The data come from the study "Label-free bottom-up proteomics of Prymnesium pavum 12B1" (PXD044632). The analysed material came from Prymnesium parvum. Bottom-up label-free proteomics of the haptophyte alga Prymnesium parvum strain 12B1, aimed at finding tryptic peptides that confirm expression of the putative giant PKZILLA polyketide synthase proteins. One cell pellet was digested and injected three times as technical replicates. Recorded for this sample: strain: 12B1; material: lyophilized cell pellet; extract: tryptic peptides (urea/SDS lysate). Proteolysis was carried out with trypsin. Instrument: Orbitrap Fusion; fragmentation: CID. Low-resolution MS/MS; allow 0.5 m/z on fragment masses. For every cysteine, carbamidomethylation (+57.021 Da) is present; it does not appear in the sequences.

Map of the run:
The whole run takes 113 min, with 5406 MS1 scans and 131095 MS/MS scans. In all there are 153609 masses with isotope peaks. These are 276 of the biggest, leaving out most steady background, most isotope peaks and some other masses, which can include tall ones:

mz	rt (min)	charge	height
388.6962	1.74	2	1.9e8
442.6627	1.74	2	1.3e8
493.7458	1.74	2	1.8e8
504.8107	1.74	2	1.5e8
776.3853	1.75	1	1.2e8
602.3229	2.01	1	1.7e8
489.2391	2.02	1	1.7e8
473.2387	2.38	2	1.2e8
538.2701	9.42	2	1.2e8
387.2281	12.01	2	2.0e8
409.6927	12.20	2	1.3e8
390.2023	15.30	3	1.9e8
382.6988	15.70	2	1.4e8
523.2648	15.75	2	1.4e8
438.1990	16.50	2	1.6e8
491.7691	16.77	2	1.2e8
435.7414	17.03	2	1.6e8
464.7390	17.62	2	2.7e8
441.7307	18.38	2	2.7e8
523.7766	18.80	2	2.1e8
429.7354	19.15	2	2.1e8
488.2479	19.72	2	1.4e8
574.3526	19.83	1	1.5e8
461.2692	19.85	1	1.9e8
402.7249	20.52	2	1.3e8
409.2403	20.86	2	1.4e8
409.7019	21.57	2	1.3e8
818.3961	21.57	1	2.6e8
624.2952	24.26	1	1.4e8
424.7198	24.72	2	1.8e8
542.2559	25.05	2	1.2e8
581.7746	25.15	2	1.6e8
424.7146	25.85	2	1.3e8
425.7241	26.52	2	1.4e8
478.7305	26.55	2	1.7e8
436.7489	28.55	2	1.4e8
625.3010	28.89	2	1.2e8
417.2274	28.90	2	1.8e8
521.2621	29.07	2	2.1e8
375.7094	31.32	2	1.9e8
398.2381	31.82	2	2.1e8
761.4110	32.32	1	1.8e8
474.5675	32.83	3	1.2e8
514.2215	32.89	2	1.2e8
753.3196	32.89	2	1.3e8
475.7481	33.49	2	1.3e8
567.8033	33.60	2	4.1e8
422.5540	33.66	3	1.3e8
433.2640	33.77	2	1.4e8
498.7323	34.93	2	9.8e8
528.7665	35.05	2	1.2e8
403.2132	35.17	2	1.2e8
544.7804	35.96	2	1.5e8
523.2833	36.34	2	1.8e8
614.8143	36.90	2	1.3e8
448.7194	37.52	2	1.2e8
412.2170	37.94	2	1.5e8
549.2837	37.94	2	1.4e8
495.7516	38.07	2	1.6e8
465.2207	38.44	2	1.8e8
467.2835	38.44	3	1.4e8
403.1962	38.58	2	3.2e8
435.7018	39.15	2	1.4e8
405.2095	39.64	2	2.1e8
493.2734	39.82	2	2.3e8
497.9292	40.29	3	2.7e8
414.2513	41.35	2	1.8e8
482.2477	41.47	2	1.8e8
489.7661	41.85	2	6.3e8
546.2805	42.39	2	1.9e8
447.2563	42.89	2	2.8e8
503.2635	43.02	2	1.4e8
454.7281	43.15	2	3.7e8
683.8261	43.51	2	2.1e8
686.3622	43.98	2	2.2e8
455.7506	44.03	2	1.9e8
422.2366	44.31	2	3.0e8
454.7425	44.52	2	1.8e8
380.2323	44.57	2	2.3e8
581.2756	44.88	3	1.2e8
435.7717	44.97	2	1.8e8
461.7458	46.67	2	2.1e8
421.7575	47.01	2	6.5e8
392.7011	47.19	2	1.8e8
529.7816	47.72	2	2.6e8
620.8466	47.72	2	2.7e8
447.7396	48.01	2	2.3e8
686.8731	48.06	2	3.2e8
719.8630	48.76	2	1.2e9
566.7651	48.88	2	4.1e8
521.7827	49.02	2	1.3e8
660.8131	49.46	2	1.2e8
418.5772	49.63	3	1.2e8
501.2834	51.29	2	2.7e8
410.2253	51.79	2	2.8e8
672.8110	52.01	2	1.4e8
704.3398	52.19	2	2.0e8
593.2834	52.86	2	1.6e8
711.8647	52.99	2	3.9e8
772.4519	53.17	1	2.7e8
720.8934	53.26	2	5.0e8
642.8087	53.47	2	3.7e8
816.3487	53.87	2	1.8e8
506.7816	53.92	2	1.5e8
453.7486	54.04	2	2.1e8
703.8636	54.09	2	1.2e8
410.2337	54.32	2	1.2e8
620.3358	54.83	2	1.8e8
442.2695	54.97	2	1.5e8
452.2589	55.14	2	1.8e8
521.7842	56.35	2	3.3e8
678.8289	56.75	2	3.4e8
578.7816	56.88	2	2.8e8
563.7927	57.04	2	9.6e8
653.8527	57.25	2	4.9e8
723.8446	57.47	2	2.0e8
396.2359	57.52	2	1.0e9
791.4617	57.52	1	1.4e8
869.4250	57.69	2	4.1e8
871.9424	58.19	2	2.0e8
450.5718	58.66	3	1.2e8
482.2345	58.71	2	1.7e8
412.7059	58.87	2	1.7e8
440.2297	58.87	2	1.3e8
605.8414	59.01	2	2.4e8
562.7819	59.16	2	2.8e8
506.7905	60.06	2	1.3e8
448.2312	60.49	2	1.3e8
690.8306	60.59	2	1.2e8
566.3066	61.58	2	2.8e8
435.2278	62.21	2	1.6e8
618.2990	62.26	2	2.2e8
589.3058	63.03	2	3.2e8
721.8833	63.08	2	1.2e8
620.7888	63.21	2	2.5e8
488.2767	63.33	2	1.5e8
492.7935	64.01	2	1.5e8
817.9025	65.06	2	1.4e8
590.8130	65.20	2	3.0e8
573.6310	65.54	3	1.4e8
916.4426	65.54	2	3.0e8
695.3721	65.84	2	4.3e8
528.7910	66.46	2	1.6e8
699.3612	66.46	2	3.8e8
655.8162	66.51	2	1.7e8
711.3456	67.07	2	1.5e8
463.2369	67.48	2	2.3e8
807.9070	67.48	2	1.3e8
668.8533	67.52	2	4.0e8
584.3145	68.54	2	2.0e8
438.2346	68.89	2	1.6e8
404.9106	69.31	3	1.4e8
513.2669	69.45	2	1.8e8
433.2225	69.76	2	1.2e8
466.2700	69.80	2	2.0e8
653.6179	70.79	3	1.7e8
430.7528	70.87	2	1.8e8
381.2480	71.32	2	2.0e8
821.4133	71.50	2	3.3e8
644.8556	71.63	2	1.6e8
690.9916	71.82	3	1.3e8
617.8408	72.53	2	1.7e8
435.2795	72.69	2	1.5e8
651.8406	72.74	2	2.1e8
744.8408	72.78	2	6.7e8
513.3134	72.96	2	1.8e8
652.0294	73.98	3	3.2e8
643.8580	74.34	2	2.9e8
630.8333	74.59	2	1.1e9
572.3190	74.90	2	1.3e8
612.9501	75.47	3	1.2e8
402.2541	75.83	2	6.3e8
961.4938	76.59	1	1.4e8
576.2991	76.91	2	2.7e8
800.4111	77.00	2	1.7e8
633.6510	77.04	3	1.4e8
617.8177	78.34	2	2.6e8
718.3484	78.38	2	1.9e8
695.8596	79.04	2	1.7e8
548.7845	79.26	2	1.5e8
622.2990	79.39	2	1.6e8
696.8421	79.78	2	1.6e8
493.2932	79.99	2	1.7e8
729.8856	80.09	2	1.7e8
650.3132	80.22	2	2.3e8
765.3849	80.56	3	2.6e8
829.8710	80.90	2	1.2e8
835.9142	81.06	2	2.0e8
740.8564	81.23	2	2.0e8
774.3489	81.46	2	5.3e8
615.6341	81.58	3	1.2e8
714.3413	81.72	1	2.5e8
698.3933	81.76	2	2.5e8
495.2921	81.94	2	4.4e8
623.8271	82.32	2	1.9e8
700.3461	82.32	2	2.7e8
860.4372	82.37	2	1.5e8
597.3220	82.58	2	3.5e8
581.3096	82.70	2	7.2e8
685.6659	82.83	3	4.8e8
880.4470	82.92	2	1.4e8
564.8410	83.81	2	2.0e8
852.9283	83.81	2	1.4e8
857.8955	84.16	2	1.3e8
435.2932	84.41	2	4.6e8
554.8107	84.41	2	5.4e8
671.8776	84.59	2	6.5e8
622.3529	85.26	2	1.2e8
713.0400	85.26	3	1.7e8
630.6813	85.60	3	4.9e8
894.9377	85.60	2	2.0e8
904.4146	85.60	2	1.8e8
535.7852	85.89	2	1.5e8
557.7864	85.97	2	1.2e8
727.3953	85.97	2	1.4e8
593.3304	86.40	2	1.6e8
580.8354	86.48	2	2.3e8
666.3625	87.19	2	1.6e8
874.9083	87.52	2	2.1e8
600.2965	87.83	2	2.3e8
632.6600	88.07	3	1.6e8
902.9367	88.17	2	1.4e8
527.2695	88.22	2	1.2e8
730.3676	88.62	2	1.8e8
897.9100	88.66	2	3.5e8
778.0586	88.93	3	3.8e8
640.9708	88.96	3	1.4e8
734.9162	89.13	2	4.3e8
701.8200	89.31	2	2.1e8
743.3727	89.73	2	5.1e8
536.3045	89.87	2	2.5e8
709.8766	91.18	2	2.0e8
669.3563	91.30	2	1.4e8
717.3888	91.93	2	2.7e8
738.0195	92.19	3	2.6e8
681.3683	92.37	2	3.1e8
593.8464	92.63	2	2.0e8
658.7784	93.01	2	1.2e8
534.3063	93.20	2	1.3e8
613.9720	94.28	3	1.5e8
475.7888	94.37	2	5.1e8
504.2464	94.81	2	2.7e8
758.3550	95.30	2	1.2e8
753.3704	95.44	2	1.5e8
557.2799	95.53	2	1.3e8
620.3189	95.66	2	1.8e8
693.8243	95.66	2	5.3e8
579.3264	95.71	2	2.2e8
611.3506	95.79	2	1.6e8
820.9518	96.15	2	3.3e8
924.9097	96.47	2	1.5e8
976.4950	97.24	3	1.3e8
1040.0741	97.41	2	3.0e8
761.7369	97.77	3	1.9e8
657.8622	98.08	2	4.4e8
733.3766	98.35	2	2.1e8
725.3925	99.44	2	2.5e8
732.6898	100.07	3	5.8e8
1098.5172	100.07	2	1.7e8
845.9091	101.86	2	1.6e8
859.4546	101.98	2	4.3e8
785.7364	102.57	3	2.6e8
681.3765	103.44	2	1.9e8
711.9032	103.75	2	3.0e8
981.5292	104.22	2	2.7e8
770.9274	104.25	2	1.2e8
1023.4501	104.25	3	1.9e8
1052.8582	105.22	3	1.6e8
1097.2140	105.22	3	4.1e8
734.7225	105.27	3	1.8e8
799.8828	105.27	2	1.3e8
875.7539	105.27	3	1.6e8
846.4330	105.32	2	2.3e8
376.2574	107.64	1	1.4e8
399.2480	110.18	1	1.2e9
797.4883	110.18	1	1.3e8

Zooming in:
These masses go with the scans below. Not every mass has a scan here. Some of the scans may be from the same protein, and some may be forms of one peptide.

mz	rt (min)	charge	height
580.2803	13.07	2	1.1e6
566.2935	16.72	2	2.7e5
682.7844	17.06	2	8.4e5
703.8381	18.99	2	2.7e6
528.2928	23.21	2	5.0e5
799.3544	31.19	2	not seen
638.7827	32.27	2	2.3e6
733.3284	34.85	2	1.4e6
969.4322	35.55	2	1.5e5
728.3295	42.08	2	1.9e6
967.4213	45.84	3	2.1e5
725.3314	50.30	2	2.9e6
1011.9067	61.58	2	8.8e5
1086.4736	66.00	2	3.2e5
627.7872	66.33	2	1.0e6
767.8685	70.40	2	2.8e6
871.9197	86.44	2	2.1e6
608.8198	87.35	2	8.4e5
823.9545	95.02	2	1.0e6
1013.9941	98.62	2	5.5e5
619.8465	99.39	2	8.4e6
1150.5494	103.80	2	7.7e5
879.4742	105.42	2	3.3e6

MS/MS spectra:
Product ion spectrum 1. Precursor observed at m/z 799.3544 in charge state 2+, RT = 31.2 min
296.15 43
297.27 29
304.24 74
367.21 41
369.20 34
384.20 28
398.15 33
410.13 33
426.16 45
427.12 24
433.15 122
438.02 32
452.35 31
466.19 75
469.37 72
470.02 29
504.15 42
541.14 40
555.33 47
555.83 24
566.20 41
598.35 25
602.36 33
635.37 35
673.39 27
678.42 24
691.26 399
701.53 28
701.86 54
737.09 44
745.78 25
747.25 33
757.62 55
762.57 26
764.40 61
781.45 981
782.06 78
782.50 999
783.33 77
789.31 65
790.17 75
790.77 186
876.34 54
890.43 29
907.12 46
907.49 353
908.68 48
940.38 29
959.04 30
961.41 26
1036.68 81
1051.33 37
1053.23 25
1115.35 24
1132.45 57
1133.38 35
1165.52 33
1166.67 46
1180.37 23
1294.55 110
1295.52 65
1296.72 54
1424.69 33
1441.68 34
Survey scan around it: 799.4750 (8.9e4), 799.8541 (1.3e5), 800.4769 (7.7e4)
Fragment matches: 304.24 y(2), 433.15 y(3), 466.19 b(4), 691.26 y(5) or b(6), 764.40 a(7), 789.31 y(6)-NH3, 907.49 y(7) or b(8), 1036.68 b(9), 1115.35 y(9)-NH3, 1132.45 y(9), 1133.38 y(9) M+1, 1165.52 b(10), 1294.55 b(11), 1295.52 b(11) M+1
Potential peptides:
  [Gln->pyro-Glu]-QPTRPQTDEEEER | 99%
Protein: Histone deacetylase interacting domain-containing protein (AB1Y20_019359, A0AB34JSG0)

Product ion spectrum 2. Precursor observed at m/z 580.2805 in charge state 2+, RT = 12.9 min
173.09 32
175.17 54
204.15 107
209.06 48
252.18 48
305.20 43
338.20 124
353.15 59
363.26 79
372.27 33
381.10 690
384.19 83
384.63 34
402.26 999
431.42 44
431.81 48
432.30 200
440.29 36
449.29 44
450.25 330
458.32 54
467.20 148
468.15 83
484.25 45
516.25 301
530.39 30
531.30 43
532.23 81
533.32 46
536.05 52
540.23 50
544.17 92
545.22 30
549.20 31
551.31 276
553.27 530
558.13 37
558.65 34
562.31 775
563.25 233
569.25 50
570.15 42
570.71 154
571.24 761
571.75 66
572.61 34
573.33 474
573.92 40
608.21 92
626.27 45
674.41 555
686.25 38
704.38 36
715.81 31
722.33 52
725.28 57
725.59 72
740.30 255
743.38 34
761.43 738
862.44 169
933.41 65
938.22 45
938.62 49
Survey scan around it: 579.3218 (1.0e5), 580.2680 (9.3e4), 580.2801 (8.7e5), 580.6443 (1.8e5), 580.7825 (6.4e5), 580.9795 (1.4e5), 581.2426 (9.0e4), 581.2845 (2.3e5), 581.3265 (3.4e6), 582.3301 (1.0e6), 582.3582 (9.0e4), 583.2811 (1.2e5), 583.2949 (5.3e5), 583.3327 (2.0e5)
Fragment matches: 204.15 y(2), 209.06 b(2)-H2O, 305.20 y(3), 381.10 b(4)-H2O or y(8)++, 384.19 y(4)-H2O, 402.26 y(4), 431.81 y(9)++, 467.20 y(10)++, 516.25 y(5), 569.25 b(6)-H2O, 571.24 p-H2O++, 573.33 y(6), 626.27 b(7)-H2O, 674.41 y(7), 740.30 b(8)-H2O, 743.38 y(8)-H2O, 761.43 y(8), 862.44 y(9), 933.41 y(10)
Potential peptides:
  EPATSTGNPTGK | 99%
Protein: Thioredoxin domain-containing protein (AB1Y20_019199, A0AB34JUF4)

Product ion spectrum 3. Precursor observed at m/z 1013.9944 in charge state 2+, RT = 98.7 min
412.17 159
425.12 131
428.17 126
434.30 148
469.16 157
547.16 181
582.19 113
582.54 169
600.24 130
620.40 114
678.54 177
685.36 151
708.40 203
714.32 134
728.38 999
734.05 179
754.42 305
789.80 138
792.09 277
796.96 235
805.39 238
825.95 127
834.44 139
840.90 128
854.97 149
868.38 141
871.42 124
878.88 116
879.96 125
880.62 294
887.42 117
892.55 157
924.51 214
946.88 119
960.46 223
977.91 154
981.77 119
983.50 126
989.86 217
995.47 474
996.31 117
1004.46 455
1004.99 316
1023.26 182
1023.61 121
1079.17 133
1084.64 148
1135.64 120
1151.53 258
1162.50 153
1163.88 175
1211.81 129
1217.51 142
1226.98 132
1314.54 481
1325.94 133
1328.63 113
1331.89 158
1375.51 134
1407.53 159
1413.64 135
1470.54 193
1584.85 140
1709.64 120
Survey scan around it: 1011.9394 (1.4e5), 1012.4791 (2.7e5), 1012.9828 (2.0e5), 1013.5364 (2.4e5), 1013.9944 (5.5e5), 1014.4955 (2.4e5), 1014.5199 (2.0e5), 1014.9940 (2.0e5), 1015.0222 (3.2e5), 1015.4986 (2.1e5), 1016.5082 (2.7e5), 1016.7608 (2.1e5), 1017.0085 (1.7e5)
Fragment matches: 425.12 b(4)-H2O, 434.30 y(3), 547.16 y(4), 685.36 a(7), 805.39 y(7), 892.55 y(8), 1004.46 b(9), 1004.99 p-H2O++, 1023.26 y(9), 1135.64 b(10), 1151.53 y(10), 1314.54 y(11), 1413.64 y(12), 1470.54 y(13), 1584.85 y(14)
Potential peptides:
  IESINGVYQMSSGNLWTK | 99%
Protein: Mind bomb SH3 repeat domain-containing protein (AB1Y20_014274, A0AB34IEQ3)

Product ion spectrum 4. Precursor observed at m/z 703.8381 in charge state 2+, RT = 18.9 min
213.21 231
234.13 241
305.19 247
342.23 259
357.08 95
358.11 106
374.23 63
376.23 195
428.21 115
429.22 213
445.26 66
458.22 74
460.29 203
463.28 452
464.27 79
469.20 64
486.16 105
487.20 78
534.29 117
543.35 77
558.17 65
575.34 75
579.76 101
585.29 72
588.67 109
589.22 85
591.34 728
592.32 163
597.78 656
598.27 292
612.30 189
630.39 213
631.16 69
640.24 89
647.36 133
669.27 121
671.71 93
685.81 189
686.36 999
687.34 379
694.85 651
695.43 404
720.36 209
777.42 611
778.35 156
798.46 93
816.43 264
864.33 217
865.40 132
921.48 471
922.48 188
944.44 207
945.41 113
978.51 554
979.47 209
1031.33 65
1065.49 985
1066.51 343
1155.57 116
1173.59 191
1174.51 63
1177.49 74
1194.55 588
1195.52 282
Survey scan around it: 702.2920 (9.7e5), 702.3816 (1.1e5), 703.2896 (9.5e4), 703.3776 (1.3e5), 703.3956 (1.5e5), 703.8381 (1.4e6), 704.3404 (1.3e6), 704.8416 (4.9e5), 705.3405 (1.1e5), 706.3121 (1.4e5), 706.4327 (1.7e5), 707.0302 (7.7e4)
Fragment matches: 213.21 b(2), 234.13 y(2), 305.19 y(3), 342.23 b(3), 376.23 y(4), 429.22 b(4), 445.26 y(5)-H2O, 458.22 a(5), 463.28 y(5), 464.27 y(5) M+1, 469.20 b(5)-NH3, 486.16 b(5), 534.29 y(6), 543.35 b(6), 591.34 y(7), 592.32 y(7) M+1, 597.78 y(14)++, 612.30 b(7)-H2O, 630.39 b(7), 647.36 y(15)++, 669.27 b(8)-H2O, 694.85 p-H2O++, 720.36 y(8), 777.42 y(9), 778.35 y(9) M+1, 798.46 b(9)-H2O, 816.43 b(9), 864.33 y(10), 865.40 y(10) M+1, 921.48 y(11), 922.48 y(11) M+1, 944.44 b(11), 945.41 b(11) M+1, 978.51 y(12), 979.47 y(12) M+1, 1065.49 y(13), 1066.51 y(13) M+1, 1155.57 b(14)-H2O, 1173.59 b(14), 1174.51 b(14) M+1, 1177.49 y(14)-NH3, 1194.55 y(14), 1195.52 y(14) M+1
Potential peptides:
  LVESGGSGEGASAASK | 99%
Protein: Mind bomb SH3 repeat domain-containing protein (AB1Y20_014274, A0AB34IEQ3)

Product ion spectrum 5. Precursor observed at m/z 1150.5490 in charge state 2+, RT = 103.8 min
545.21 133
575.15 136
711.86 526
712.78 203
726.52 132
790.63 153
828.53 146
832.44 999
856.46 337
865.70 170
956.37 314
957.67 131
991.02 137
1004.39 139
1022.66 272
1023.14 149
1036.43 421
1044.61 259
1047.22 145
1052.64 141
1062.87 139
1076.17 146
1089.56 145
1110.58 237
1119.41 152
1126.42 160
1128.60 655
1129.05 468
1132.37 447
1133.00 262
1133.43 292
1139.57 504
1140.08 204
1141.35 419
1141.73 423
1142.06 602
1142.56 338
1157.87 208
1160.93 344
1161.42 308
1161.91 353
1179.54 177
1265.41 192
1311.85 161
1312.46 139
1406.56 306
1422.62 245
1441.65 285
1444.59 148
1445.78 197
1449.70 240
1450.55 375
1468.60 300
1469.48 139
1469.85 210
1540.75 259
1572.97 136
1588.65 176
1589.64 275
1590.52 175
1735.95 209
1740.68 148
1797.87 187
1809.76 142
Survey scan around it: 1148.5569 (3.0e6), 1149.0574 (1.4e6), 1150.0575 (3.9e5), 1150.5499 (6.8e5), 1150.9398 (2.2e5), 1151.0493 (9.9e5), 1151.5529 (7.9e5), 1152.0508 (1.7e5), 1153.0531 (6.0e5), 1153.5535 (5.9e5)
Fragment matches: -
Potential peptides: no confident match

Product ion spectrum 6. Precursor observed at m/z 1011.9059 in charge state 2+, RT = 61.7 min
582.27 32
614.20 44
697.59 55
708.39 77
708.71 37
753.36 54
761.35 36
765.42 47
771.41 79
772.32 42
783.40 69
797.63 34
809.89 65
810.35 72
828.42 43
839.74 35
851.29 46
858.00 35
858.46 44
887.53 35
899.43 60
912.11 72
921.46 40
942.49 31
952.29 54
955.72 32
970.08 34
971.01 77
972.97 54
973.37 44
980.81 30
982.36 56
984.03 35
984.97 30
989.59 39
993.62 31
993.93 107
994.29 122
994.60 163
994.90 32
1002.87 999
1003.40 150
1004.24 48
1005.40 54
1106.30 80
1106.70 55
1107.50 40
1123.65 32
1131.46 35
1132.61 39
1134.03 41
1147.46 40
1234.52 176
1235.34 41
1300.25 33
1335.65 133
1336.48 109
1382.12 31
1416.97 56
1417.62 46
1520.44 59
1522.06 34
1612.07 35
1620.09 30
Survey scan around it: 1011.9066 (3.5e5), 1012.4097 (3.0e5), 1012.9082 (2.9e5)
Fragment matches: -
Potential peptides: none found

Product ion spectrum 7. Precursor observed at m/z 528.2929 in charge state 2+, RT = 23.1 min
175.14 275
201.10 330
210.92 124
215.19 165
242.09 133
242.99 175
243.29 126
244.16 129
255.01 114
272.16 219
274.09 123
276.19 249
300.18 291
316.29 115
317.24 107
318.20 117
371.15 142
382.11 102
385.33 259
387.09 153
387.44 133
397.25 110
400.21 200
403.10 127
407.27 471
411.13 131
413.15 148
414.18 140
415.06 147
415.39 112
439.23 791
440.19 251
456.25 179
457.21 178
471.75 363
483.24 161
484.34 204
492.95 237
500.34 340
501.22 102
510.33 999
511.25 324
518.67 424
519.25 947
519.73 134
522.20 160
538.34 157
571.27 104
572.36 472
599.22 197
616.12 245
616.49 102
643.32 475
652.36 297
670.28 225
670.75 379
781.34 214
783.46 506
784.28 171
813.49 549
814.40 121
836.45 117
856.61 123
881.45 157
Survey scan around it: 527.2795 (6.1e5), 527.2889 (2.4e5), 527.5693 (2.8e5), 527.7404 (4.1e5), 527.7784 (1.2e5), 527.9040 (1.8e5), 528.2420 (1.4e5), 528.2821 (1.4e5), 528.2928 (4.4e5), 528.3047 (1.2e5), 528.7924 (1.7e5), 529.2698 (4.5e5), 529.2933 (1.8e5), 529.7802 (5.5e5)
Fragment matches: 175.14 y(1), 215.19 a(2), 272.16 a(3) or y(2)-H2O, 300.18 b(3), 385.33 a(4), 387.09 y(3), 407.27 y(8)++, 413.15 b(4), 471.75 y(9)++, 484.34 b(5), 519.25 p-H2O++, 572.36 y(5), 643.32 y(6), 652.36 b(7)-NH3, 813.49 y(8), 814.40 y(8) M+1, 881.45 b(9)
Potential peptides:
  IEGLAGKPDR | 99%
Protein: Thioredoxin domain-containing protein (AB1Y20_019199, A0AB34JUF4)

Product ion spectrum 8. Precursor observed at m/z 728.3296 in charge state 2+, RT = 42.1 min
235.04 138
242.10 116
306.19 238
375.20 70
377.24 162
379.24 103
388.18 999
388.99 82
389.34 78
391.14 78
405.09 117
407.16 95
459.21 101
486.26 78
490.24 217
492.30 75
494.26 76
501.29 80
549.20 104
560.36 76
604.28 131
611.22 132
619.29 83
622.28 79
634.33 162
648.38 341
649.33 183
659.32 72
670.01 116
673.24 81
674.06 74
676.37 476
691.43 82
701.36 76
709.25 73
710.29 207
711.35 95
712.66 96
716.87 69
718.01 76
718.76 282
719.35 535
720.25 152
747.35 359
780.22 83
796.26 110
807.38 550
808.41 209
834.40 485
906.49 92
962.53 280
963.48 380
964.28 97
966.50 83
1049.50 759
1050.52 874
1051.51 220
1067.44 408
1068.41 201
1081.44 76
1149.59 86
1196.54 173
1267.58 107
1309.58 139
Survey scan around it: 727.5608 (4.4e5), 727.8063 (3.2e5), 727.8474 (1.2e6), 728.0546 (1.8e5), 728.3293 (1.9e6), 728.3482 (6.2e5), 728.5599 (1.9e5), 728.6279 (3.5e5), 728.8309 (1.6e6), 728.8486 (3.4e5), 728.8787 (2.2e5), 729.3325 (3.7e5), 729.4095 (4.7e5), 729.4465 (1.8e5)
Fragment matches: 242.10 b(3)-H2O, 375.20 y(3), 379.24 a(4), 407.16 b(4), 490.24 y(4), 494.26 b(5), 604.28 b(6)-H2O, 619.29 y(5), 622.28 b(6), 634.33 y(12)++, 659.32 y(6)-NH3, 676.37 y(6), 709.25 b(7), 719.35 p-H2O++, 747.35 y(7), 834.40 y(8), 962.53 y(9), 966.50 b(10), 1049.50 y(10), 1081.44 b(11), 1196.54 y(11), 1267.58 y(12), 1309.58 b(13)
Potential peptides:
  TSAFSQSAGEDEVK | 99%
Protein: (S)-ureidoglycine aminohydrolase cupin domain-containing protein (AB1Y20_018949, A0AB34JTL8)

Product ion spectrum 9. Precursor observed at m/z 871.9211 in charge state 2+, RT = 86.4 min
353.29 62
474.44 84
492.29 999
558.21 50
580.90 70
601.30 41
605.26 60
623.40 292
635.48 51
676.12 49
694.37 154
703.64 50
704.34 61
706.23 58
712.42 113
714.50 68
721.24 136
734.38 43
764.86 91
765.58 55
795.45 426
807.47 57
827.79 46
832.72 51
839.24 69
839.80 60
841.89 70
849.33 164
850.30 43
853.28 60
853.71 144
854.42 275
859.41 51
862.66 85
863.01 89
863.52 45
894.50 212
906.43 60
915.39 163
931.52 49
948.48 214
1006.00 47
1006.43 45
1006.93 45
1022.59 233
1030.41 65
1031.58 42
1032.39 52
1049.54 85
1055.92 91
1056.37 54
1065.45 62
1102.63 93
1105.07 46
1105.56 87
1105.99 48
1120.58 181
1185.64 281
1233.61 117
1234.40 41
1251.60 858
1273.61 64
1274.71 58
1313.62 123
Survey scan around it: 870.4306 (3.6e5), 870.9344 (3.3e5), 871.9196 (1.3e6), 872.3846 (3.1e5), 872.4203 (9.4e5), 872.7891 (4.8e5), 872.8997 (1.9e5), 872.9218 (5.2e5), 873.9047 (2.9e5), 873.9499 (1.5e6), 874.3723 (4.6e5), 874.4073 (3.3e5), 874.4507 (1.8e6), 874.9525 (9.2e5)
Fragment matches: 492.29 y(4), 558.21 b(5), 605.26 y(5)-H2O, 623.40 y(5), 694.37 y(6), 704.34 b(6)-NH3, 712.42 y(12)-H2O++, 764.86 y(13)++, 795.45 y(7), 849.33 b(7), 850.30 b(7) M+1, 863.01 p-H2O++, 894.50 y(8), 931.52 b(8)-NH3, 948.48 b(8), 1022.59 y(9), 1049.54 b(9), 1102.63 b(10)-H2O, 1120.58 b(10), 1185.64 y(10), 1233.61 b(11)-H2O, 1251.60 b(11), 1313.62 y(11)
Potential peptides:
  DVSQQYQVTAMPTFK | 99%
Protein: Thioredoxin domain-containing protein (AB1Y20_019199, A0AB34JUF4)

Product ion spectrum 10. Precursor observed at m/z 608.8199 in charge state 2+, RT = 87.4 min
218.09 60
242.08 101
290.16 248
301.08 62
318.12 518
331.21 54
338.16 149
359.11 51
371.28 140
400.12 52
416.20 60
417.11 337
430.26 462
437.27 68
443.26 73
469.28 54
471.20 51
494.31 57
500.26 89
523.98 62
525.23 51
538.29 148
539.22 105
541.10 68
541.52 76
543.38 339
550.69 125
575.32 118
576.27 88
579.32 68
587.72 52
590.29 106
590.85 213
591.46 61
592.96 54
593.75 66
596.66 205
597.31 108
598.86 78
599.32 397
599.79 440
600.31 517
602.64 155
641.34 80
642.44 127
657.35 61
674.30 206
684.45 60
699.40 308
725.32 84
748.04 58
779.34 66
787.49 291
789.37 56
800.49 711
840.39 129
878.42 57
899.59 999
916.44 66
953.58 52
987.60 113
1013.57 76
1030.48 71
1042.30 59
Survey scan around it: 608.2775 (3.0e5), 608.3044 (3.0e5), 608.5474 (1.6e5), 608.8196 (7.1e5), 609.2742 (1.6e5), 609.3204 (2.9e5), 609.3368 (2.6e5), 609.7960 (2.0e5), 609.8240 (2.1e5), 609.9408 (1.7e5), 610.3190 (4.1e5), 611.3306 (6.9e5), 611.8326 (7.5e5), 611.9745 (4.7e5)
Fragment matches: 290.16 a(2), 318.12 b(2), 417.11 b(3), 430.26 y(4), 500.26 b(4)-H2O, 543.38 y(5), 575.32 b(5), 600.31 p-H2O++, 642.44 y(6), 674.30 b(6), 699.40 y(7), 787.49 b(7), 800.49 y(8), 899.59 y(9)
Potential peptides:
  WMVTGVLPEGK | 99%
Protein: Diacylglycerol kinase (AB1Y20_015577, A0AB34K1C5)

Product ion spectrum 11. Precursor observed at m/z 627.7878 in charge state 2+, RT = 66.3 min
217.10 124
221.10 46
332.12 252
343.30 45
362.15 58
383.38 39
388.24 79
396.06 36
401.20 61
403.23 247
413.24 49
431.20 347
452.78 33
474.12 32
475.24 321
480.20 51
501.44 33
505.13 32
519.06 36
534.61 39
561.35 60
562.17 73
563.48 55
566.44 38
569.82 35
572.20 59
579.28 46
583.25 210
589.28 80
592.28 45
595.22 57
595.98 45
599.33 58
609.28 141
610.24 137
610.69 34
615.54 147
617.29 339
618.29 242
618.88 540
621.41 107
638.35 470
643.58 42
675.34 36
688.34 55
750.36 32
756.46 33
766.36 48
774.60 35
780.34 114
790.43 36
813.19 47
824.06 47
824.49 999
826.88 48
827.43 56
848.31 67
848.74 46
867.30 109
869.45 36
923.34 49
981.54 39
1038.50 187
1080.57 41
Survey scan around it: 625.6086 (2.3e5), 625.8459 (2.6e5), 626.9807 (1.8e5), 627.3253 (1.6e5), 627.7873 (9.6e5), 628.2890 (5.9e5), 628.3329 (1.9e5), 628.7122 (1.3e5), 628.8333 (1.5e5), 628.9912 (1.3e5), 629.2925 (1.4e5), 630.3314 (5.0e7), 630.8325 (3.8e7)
Fragment matches: 217.10 b(2), 332.12 b(3), 388.24 y(3), 403.23 a(4), 431.20 b(4), 475.24 y(4), 589.28 a(5), 599.33 b(5)-H2O, 617.29 b(5), 618.88 p-H2O++, 621.41 y(5)-NH3, 638.35 y(5), 780.34 b(6), 824.49 y(6), 867.30 b(7), 981.54 b(8), 1038.50 y(8), 1080.57 b(9)
Potential peptides:
  SEDVWYSNVR | 99%
Protein: Histone deacetylase interacting domain-containing protein (AB1Y20_019359, A0AB34JSG0)

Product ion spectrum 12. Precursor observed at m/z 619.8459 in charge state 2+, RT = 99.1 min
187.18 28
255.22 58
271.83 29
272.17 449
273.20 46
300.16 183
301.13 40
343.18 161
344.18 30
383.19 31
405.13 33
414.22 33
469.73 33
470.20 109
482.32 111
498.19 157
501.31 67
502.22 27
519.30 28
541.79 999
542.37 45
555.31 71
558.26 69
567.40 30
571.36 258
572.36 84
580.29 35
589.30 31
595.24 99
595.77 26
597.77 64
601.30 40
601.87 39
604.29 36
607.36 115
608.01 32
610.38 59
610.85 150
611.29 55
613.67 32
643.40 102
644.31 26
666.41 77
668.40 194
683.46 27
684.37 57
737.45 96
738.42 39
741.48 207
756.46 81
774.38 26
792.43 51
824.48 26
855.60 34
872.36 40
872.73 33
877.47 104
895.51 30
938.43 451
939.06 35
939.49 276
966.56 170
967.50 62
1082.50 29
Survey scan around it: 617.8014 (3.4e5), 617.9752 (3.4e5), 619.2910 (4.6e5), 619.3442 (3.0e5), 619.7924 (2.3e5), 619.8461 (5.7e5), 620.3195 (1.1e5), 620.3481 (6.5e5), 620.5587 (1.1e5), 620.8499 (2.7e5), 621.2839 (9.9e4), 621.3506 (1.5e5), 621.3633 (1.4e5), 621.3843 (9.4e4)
Fragment matches: 343.18 y(6)++, 470.20 a(5), 498.19 b(5), 541.79 y(10)++, 555.31 b(6), 571.36 y(5), 572.36 y(5) M+1, 610.85 p-H2O++, 666.41 y(6)-H2O, 668.40 b(7), 684.37 y(6), 737.45 a(8), 741.48 y(7), 877.47 b(9)-NH3
Potential peptides:
  GVPLMGLPELGR | 90%
Protein: Leishmanolysin-like peptidase (AB1Y20_010821, A0AB34ITW1)

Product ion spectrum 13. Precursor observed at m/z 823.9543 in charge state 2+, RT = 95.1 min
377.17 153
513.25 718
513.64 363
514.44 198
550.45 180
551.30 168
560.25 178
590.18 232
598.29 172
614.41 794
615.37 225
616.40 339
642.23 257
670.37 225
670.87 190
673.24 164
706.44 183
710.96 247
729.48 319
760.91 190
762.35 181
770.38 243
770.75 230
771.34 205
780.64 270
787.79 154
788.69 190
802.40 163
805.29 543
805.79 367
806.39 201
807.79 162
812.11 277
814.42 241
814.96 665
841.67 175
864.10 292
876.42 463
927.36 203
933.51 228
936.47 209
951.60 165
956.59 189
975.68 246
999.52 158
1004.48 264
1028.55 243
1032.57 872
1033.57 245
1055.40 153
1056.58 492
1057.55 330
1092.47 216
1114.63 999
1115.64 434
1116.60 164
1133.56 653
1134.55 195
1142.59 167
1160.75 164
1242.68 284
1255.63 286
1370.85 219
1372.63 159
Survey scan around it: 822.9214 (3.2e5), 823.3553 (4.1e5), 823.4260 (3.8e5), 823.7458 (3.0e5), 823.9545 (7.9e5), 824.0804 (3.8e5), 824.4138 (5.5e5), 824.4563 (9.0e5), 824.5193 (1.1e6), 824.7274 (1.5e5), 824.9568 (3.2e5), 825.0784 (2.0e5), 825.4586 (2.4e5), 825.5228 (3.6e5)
Fragment matches: 377.17 a(4), 590.18 b(6), 616.40 y(5), 673.24 b(7)-H2O, 729.48 y(6), 802.40 b(8)-NH3, 814.96 p-H2O++, 956.59 y(8), 1114.63 y(10), 1115.64 y(10) M+1, 1142.59 b(11)-H2O, 1242.68 y(11), 1255.63 b(12)-H2O, 1370.85 y(13)
Potential peptides:
  LYGAQGTQVIELLNK | 99%
Protein: Histone deacetylase interacting domain-containing protein (AB1Y20_019359, A0AB34JSG0)

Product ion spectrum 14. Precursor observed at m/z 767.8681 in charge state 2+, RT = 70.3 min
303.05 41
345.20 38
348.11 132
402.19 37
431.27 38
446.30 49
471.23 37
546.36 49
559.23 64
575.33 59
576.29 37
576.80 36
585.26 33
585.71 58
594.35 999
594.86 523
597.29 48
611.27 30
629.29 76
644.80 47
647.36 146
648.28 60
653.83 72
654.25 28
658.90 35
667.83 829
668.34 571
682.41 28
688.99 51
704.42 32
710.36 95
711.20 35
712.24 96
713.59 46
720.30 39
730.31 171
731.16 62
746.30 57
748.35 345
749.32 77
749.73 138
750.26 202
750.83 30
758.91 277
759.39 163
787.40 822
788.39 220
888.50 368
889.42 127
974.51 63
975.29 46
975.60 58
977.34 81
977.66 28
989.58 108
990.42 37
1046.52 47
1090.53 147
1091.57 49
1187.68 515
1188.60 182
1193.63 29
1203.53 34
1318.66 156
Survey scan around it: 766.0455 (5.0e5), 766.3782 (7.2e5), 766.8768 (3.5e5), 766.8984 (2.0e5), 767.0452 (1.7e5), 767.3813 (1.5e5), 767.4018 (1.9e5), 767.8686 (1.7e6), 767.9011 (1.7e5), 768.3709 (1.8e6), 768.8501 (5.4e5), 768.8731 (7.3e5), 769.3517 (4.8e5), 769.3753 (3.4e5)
Fragment matches: 345.20 y(3), 348.11 b(3), 446.30 y(4), 546.36 b(5), 575.33 y(5), 594.35 y(11)++, 629.29 b(6)-H2O, 647.36 b(6), 648.28 b(6) M+1, 667.83 y(12)++, 730.31 b(7)-H2O, 731.16 b(7)-H2O M+1, 748.35 b(7), 749.32 b(7) M+1, 758.91 p-H2O++, 787.40 y(7), 788.39 y(7) M+1, 888.50 y(8), 889.42 y(8) M+1, 989.58 y(9), 990.42 y(9) M+1, 1090.53 y(10), 1091.57 y(10) M+1, 1187.68 y(11), 1188.60 y(11) M+1
Potential peptides:
  AEFPTTTPDETLGR | 99%
Protein: fructokinase (AB1Y20_004268, A0AB34J9Z2)

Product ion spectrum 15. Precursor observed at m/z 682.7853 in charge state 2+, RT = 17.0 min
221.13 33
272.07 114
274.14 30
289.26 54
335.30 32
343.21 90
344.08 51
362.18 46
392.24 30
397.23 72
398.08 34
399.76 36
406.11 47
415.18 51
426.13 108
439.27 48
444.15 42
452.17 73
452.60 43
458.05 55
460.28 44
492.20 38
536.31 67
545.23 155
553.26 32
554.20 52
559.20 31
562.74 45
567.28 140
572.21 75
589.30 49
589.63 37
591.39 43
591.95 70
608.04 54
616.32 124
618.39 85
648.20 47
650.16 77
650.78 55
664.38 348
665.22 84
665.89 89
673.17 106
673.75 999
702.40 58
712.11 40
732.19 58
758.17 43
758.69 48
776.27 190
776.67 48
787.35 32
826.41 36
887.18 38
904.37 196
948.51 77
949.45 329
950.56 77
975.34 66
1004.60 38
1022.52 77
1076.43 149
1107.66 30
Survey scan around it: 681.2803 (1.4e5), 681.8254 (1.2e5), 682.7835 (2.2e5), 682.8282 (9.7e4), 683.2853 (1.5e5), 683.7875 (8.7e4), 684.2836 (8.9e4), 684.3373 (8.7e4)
Fragment matches: 272.07 b(2)-NH3 or y(2), 343.21 y(3), 362.18 a(3), 444.15 b(4)-NH3, 545.23 y(5), 572.21 b(5)-NH3, 589.30 b(5), 616.32 y(6), 673.75 p-H2O++, 732.19 b(6)-NH3, 776.27 y(7), 904.37 y(8), 975.34 y(9), 1076.43 y(10)
Potential peptides:
  QCTAQCASDAPR | 99%
Protein: Leishmanolysin-like peptidase (AB1Y20_010821, A0AB34ITW1)

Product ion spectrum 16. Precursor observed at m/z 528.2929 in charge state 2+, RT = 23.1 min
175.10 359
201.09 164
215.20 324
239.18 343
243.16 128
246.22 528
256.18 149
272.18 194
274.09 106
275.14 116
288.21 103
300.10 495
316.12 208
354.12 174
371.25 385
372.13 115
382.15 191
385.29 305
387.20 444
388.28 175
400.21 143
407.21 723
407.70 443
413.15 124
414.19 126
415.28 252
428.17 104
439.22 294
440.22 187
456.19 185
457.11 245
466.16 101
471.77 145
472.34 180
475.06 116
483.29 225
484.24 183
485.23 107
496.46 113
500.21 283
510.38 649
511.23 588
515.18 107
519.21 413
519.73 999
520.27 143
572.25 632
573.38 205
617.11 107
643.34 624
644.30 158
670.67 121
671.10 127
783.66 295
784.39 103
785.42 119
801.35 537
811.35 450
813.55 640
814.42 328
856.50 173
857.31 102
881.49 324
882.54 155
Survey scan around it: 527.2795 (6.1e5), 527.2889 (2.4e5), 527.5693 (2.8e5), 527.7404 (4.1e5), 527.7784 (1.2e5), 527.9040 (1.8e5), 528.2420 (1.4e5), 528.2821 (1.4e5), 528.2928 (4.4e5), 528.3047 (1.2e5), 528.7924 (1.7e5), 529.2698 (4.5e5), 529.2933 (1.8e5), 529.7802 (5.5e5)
Same precursor as scan 7 and at about the same time. Recurring here: that scan's b(9), y(1), y(3), y(5), y(6), y(8), y(8)++ and y(9)++.
Fragment matches: 175.10 y(1), 215.20 a(2), 243.16 b(2), 272.18 a(3), 300.10 b(3), 387.20 y(3), 407.21 y(8)++, 413.15 b(4), 466.16 b(5)-H2O, 471.77 y(9)++, 515.18 y(4), 519.21 p-H2O++, 572.25 y(5), 573.38 y(5) M+1, 643.34 y(6), 644.30 y(6) M+1, 813.55 y(8), 814.42 y(8) M+1, 881.49 b(9), 882.54 b(9) M+1
Potential peptides:
  IEGLAGKPDR | 99%
Protein: Thioredoxin domain-containing protein (AB1Y20_019199, A0AB34JUF4)

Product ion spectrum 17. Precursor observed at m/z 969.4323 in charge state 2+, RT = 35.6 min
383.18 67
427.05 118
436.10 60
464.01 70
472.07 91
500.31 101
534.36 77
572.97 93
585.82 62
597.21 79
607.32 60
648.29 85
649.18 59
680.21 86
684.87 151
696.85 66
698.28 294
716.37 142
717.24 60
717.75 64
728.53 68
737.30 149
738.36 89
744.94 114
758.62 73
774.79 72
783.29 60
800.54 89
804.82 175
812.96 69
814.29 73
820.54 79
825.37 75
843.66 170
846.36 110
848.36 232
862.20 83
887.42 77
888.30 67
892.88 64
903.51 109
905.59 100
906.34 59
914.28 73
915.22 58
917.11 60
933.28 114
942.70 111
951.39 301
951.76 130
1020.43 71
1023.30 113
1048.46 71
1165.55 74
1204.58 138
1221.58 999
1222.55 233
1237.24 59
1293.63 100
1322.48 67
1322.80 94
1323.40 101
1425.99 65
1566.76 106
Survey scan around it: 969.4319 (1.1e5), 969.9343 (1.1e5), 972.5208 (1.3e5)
Fragment matches: 597.21 b(6)-H2O, 698.28 b(7)-H2O, 716.37 b(7), 717.24 b(7) M+1, 737.30 y(6), 738.36 y(6) M+1, 848.36 y(7)-NH3 or y(15)++, 914.28 b(9), 1023.30 y(9), 1204.58 y(11)-NH3, 1221.58 y(11), 1222.55 y(11) M+1, 1322.80 y(12), 1566.76 y(14)
Potential peptides:
  VAAEDETPTGTQNGNYNR at M+1 | 90%
Protein: SANT domain-containing protein (AB1Y20_021009, A0AB34JKB0)

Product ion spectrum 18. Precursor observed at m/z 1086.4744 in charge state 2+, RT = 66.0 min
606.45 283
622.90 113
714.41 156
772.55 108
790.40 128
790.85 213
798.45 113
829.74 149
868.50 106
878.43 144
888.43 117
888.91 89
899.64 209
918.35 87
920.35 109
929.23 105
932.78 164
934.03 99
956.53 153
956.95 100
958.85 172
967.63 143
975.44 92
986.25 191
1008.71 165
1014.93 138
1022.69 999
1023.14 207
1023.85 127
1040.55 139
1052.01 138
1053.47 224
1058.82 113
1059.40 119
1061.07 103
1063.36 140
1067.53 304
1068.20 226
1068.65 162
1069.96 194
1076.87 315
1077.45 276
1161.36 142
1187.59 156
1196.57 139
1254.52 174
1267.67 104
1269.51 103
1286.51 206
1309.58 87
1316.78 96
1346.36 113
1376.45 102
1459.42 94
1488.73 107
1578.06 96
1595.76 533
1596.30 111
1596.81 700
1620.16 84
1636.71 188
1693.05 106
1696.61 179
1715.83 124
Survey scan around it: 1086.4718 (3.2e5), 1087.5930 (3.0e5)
Fragment matches: 606.45 y(6), 790.40 y(8), 798.45 y(16)++, 899.64 y(18)++, 956.53 y(20)++, 975.44 b(10), 1067.53 y(11), 1076.87 p-H2O++, 1161.36 b(12), 1196.57 y(12), 1267.67 y(13), 1595.76 y(16), 1636.71 b(17), 1696.61 y(17)
Potential peptides:
  CVGGTTPCAAEGGYLAASDGTR at M+1 | 99%
Protein: Leishmanolysin-like peptidase (AB1Y20_010821, A0AB34ITW1)

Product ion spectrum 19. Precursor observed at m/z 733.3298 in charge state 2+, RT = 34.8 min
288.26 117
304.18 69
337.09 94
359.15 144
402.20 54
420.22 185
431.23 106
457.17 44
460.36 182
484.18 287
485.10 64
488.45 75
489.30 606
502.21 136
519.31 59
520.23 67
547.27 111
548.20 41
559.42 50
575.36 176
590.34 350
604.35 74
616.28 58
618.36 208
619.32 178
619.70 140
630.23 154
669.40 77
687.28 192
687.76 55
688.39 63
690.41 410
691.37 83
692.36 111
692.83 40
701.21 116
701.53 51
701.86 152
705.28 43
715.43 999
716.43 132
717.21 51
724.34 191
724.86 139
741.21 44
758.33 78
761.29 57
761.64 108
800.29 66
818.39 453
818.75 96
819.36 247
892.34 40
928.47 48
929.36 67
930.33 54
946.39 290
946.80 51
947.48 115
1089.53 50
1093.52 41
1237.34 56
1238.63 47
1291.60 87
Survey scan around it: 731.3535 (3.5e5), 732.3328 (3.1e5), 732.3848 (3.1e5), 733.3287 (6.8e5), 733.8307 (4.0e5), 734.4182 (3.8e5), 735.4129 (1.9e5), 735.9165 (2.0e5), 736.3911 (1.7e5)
Fragment matches: 288.26 y(2), 359.15 y(3), 460.36 y(4), 502.21 b(5)-H2O, 520.23 b(5), 547.27 y(10)++, 575.36 y(5), 630.23 b(6)-H2O, 687.28 b(7)-H2O, 690.41 y(6), 691.37 y(6) M+1, 705.28 b(7), 724.34 p-H2O++, 758.33 b(8)-H2O, 761.29 y(7), 818.39 y(8), 928.47 y(9)-H2O, 946.39 y(9), 1089.53 b(11)-H2O, 1093.52 y(10), 1291.60 b(13)
Potential peptides:
  EVGSM[Oxidation]QGADDTALR | 99%
Protein: Thioredoxin domain-containing protein (AB1Y20_019199, A0AB34JUF4)

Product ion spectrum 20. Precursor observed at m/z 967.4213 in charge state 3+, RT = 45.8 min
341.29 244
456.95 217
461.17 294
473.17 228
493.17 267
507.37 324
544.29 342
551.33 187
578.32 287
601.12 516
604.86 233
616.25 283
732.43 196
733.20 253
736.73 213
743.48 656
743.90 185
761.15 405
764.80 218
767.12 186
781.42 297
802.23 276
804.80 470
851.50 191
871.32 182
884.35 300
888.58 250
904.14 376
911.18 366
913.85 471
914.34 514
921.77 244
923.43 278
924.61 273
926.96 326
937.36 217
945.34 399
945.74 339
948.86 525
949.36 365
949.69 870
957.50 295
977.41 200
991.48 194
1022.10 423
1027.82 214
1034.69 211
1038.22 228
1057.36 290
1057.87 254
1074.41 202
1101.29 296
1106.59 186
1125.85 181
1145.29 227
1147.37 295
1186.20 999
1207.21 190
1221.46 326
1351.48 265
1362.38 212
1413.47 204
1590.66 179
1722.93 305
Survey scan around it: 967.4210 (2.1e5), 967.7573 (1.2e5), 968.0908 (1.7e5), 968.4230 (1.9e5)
Fragment matches: 473.17 y(4)-NH3, 601.12 b(6), 743.90 y(21)+++, 851.50 b(17)-H2O++, 914.34 y(17)++, 957.50 b(19)++, 1022.10 y(19)++, 1057.87 y(20)++, 1074.41 b(11), 1186.20 y(23)++, 1221.46 y(24)++
Potential peptides:
  AEEEAAADATDEGSSERPPPPTTTEGER | 90%
Protein: SEC7 domain-containing protein (AB1Y20_001083, A0AB34K9V1)

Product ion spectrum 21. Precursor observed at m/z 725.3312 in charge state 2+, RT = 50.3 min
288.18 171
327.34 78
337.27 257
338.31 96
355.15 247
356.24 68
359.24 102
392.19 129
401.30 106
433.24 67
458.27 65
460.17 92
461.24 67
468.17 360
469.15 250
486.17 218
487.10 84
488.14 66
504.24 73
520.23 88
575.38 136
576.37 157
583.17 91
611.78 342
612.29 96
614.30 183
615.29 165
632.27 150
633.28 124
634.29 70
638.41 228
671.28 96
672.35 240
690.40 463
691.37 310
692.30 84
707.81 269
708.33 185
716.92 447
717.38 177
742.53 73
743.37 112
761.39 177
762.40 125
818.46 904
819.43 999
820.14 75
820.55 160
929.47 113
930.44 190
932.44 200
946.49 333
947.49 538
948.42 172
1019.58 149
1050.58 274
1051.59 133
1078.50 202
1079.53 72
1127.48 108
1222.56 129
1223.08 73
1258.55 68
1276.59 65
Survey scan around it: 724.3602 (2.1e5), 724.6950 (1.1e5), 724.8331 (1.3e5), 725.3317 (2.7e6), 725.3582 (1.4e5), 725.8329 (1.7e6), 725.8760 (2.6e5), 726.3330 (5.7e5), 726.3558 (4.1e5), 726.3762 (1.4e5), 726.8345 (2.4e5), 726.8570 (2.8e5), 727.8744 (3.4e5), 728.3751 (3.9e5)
Against scan 19, this peptide measures about 16.00 Da lighter. Shared peaks include scan 19's y(2), y(3), y(4), y(5), y(6), y(7), y(8) and y(9). Moved by the same mass: that scan's b(5) to 504.24.
Fragment matches: 288.18 y(2), 355.15 b(4)-H2O, 356.24 b(4)-H2O M+1, 359.24 y(3), 460.17 y(4), 486.17 b(5)-H2O, 487.10 b(5)-H2O M+1, 504.24 b(5), 575.38 y(5), 614.30 b(6)-H2O, 632.27 b(6), 671.28 b(7)-H2O, 672.35 b(7)-NH3 or y(6)-H2O, 690.40 y(6), 742.53 b(8)-H2O, 743.37 b(8)-NH3 or y(7)-H2O, 761.39 y(7), 818.46 y(8), 929.47 y(9)-NH3, 946.49 y(9), 1258.55 b(13)-NH3
Potential peptides:
  EVGSMQGADDTALR | 99%
Protein: Thioredoxin domain-containing protein (AB1Y20_019199, A0AB34JUF4)

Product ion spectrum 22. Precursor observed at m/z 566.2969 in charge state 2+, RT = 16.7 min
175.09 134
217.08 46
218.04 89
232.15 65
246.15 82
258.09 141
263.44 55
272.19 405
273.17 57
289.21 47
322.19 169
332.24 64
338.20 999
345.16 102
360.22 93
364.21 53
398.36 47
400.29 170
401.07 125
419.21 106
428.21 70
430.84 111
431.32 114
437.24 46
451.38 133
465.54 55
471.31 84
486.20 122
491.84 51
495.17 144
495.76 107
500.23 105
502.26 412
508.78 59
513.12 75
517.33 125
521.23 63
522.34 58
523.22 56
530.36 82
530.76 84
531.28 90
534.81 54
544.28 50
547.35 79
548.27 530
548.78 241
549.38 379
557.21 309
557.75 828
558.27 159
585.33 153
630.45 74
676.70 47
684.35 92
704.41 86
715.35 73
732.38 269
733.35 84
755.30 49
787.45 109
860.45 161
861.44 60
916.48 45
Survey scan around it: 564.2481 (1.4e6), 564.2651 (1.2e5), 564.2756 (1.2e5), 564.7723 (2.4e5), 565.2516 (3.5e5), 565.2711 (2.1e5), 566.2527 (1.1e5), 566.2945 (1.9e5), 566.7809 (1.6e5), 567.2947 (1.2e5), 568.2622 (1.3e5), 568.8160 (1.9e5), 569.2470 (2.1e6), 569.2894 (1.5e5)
Fragment matches: 175.09 y(1), 272.19 y(2) or b(3), 400.29 y(3) or b(4), 430.84 y(7)++ or b(8)++, 471.31 y(4), 530.76 y(9)++, 547.35 b(5), 557.75 p-H2O++, 585.33 y(5), 732.38 b(7) or y(6), 860.45 y(7) or b(8)
Potential peptides:
  AAEQFNAKPR | 99%
Protein: SEC7 domain-containing protein (AB1Y20_001083, A0AB34K9V1)

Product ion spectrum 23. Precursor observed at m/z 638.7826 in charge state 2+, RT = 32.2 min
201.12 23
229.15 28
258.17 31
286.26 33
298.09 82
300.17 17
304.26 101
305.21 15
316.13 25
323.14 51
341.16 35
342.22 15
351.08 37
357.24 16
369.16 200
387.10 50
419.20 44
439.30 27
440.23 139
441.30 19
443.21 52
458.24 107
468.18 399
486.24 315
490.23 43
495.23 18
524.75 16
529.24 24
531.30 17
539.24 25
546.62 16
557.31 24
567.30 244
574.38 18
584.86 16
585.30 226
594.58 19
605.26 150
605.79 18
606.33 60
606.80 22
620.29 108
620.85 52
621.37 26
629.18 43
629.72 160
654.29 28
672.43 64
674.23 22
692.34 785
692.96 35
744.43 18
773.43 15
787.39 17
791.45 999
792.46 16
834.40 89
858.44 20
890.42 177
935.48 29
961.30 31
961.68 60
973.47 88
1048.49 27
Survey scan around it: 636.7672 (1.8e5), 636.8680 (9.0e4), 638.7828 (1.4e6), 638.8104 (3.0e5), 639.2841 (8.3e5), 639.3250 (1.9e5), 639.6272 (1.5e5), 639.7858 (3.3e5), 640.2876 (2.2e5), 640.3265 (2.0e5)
Fragment matches: 286.26 y(2)-H2O, 298.09 b(3)-H2O, 304.26 y(2), 316.13 b(3), 369.16 b(4)-H2O, 387.10 b(4), 419.20 y(3), 458.24 a(5), 468.18 b(5)-H2O, 486.24 b(5), 490.23 y(4), 557.31 a(6), 567.30 b(6)-H2O, 585.30 b(6), 605.26 y(5), 629.72 p-H2O++, 654.29 b(7)-H2O, 672.43 b(7), 674.23 y(6)-H2O, 692.34 y(6), 787.39 b(8), 791.45 y(7), 792.46 y(7) M+1, 858.44 b(9), 890.42 y(8), 973.47 b(10)
Potential peptides:
  EGEAVVSDADER | 99%
Protein: (S)-ureidoglycine aminohydrolase cupin domain-containing protein (AB1Y20_018949, A0AB34JTL8)

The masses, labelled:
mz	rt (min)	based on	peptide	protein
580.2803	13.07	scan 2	EPATSTGNPTGK	Thioredoxin domain-containing protein (A0AB34JUF4)
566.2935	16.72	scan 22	AAEQFNAKPR	SEC7 domain-containing protein (A0AB34K9V1)
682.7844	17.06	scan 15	QCTAQCASDAPR	Leishmanolysin-like peptidase (A0AB34ITW1)
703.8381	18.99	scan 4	LVESGGSGEGASAASK	Mind bomb SH3 repeat domain-containing protein (A0AB34IEQ3)
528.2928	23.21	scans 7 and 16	IEGLAGKPDR	Thioredoxin domain-containing protein (A0AB34JUF4)
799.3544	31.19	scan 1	[Gln->pyro-Glu]-QPTRPQTDEEEER	Histone deacetylase interacting domain-containing protein (A0AB34JSG0)
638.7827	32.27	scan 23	EGEAVVSDADER	(S)-ureidoglycine aminohydrolase cupin domain-containing protein (A0AB34JTL8)
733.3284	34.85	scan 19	EVGSM[Oxidation]QGADDTALR	Thioredoxin domain-containing protein (A0AB34JUF4)
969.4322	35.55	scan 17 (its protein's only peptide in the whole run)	VAAEDETPTGTQNGNYNR at M+1	SANT domain-containing protein (A0AB34JKB0) (rests on one peptide)
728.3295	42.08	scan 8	TSAFSQSAGEDEVK	(S)-ureidoglycine aminohydrolase cupin domain-containing protein (A0AB34JTL8)
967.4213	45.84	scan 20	AEEEAAADATDEGSSERPPPPTTTEGER	SEC7 domain-containing protein (A0AB34K9V1)
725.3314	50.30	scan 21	EVGSMQGADDTALR	Thioredoxin domain-containing protein (A0AB34JUF4)
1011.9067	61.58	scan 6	not assigned	-
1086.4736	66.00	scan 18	CVGGTTPCAAEGGYLAASDGTR at M+1	Leishmanolysin-like peptidase (A0AB34ITW1)
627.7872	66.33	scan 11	SEDVWYSNVR	Histone deacetylase interacting domain-containing protein (A0AB34JSG0)
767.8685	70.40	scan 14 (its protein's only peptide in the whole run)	AEFPTTTPDETLGR	fructokinase (A0AB34J9Z2) (rests on one peptide)
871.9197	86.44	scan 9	DVSQQYQVTAMPTFK	Thioredoxin domain-containing protein (A0AB34JUF4)
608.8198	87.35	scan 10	WMVTGVLPEGK	Diacylglycerol kinase (A0AB34K1C5)
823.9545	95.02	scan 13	LYGAQGTQVIELLNK	Histone deacetylase interacting domain-containing protein (A0AB34JSG0)
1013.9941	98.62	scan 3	IESINGVYQMSSGNLWTK	Mind bomb SH3 repeat domain-containing protein (A0AB34IEQ3)
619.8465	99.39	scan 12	GVPLMGLPELGR	Leishmanolysin-like peptidase (A0AB34ITW1)
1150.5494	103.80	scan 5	not assigned	-
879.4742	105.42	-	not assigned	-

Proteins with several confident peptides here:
- Scans 1, 11 and 13: 3 peptides of Histone deacetylase interacting domain-containing protein (AB1Y20_019359, A0AB34JSG0). These scans cover residues 416-428, 662-676 and 1175-1184 of its 1246 residues.
- Scans 2, 7, 9, 16, 19 and 21: 4 peptides of Thioredoxin domain-containing protein (AB1Y20_019199, A0AB34JUF4). These scans cover residues 102-113, 191-205, 212-225 and 228-237 of its 247 residues.
- Scans 3 and 4: 2 peptides of Mind bomb SH3 repeat domain-containing protein (AB1Y20_014274, A0AB34IEQ3). These scans cover residues 93-110 and 398-413 of its 784 residues.
- Scans 8 and 23: 2 peptides of (S)-ureidoglycine aminohydrolase cupin domain-containing protein (AB1Y20_018949, A0AB34JTL8). These scans cover residues 62-75 and 81-92 of its 174 residues.
- Scans 12, 15 and 18: 3 peptides of Leishmanolysin-like peptidase (AB1Y20_010821, A0AB34ITW1). These scans cover residues 356-367 and 464-497 of its 884 residues.
- Scans 20 and 22: 2 peptides of SEC7 domain-containing protein (AB1Y20_001083, A0AB34K9V1). These scans cover residues 563-590 and 613-622 of its 1549 residues.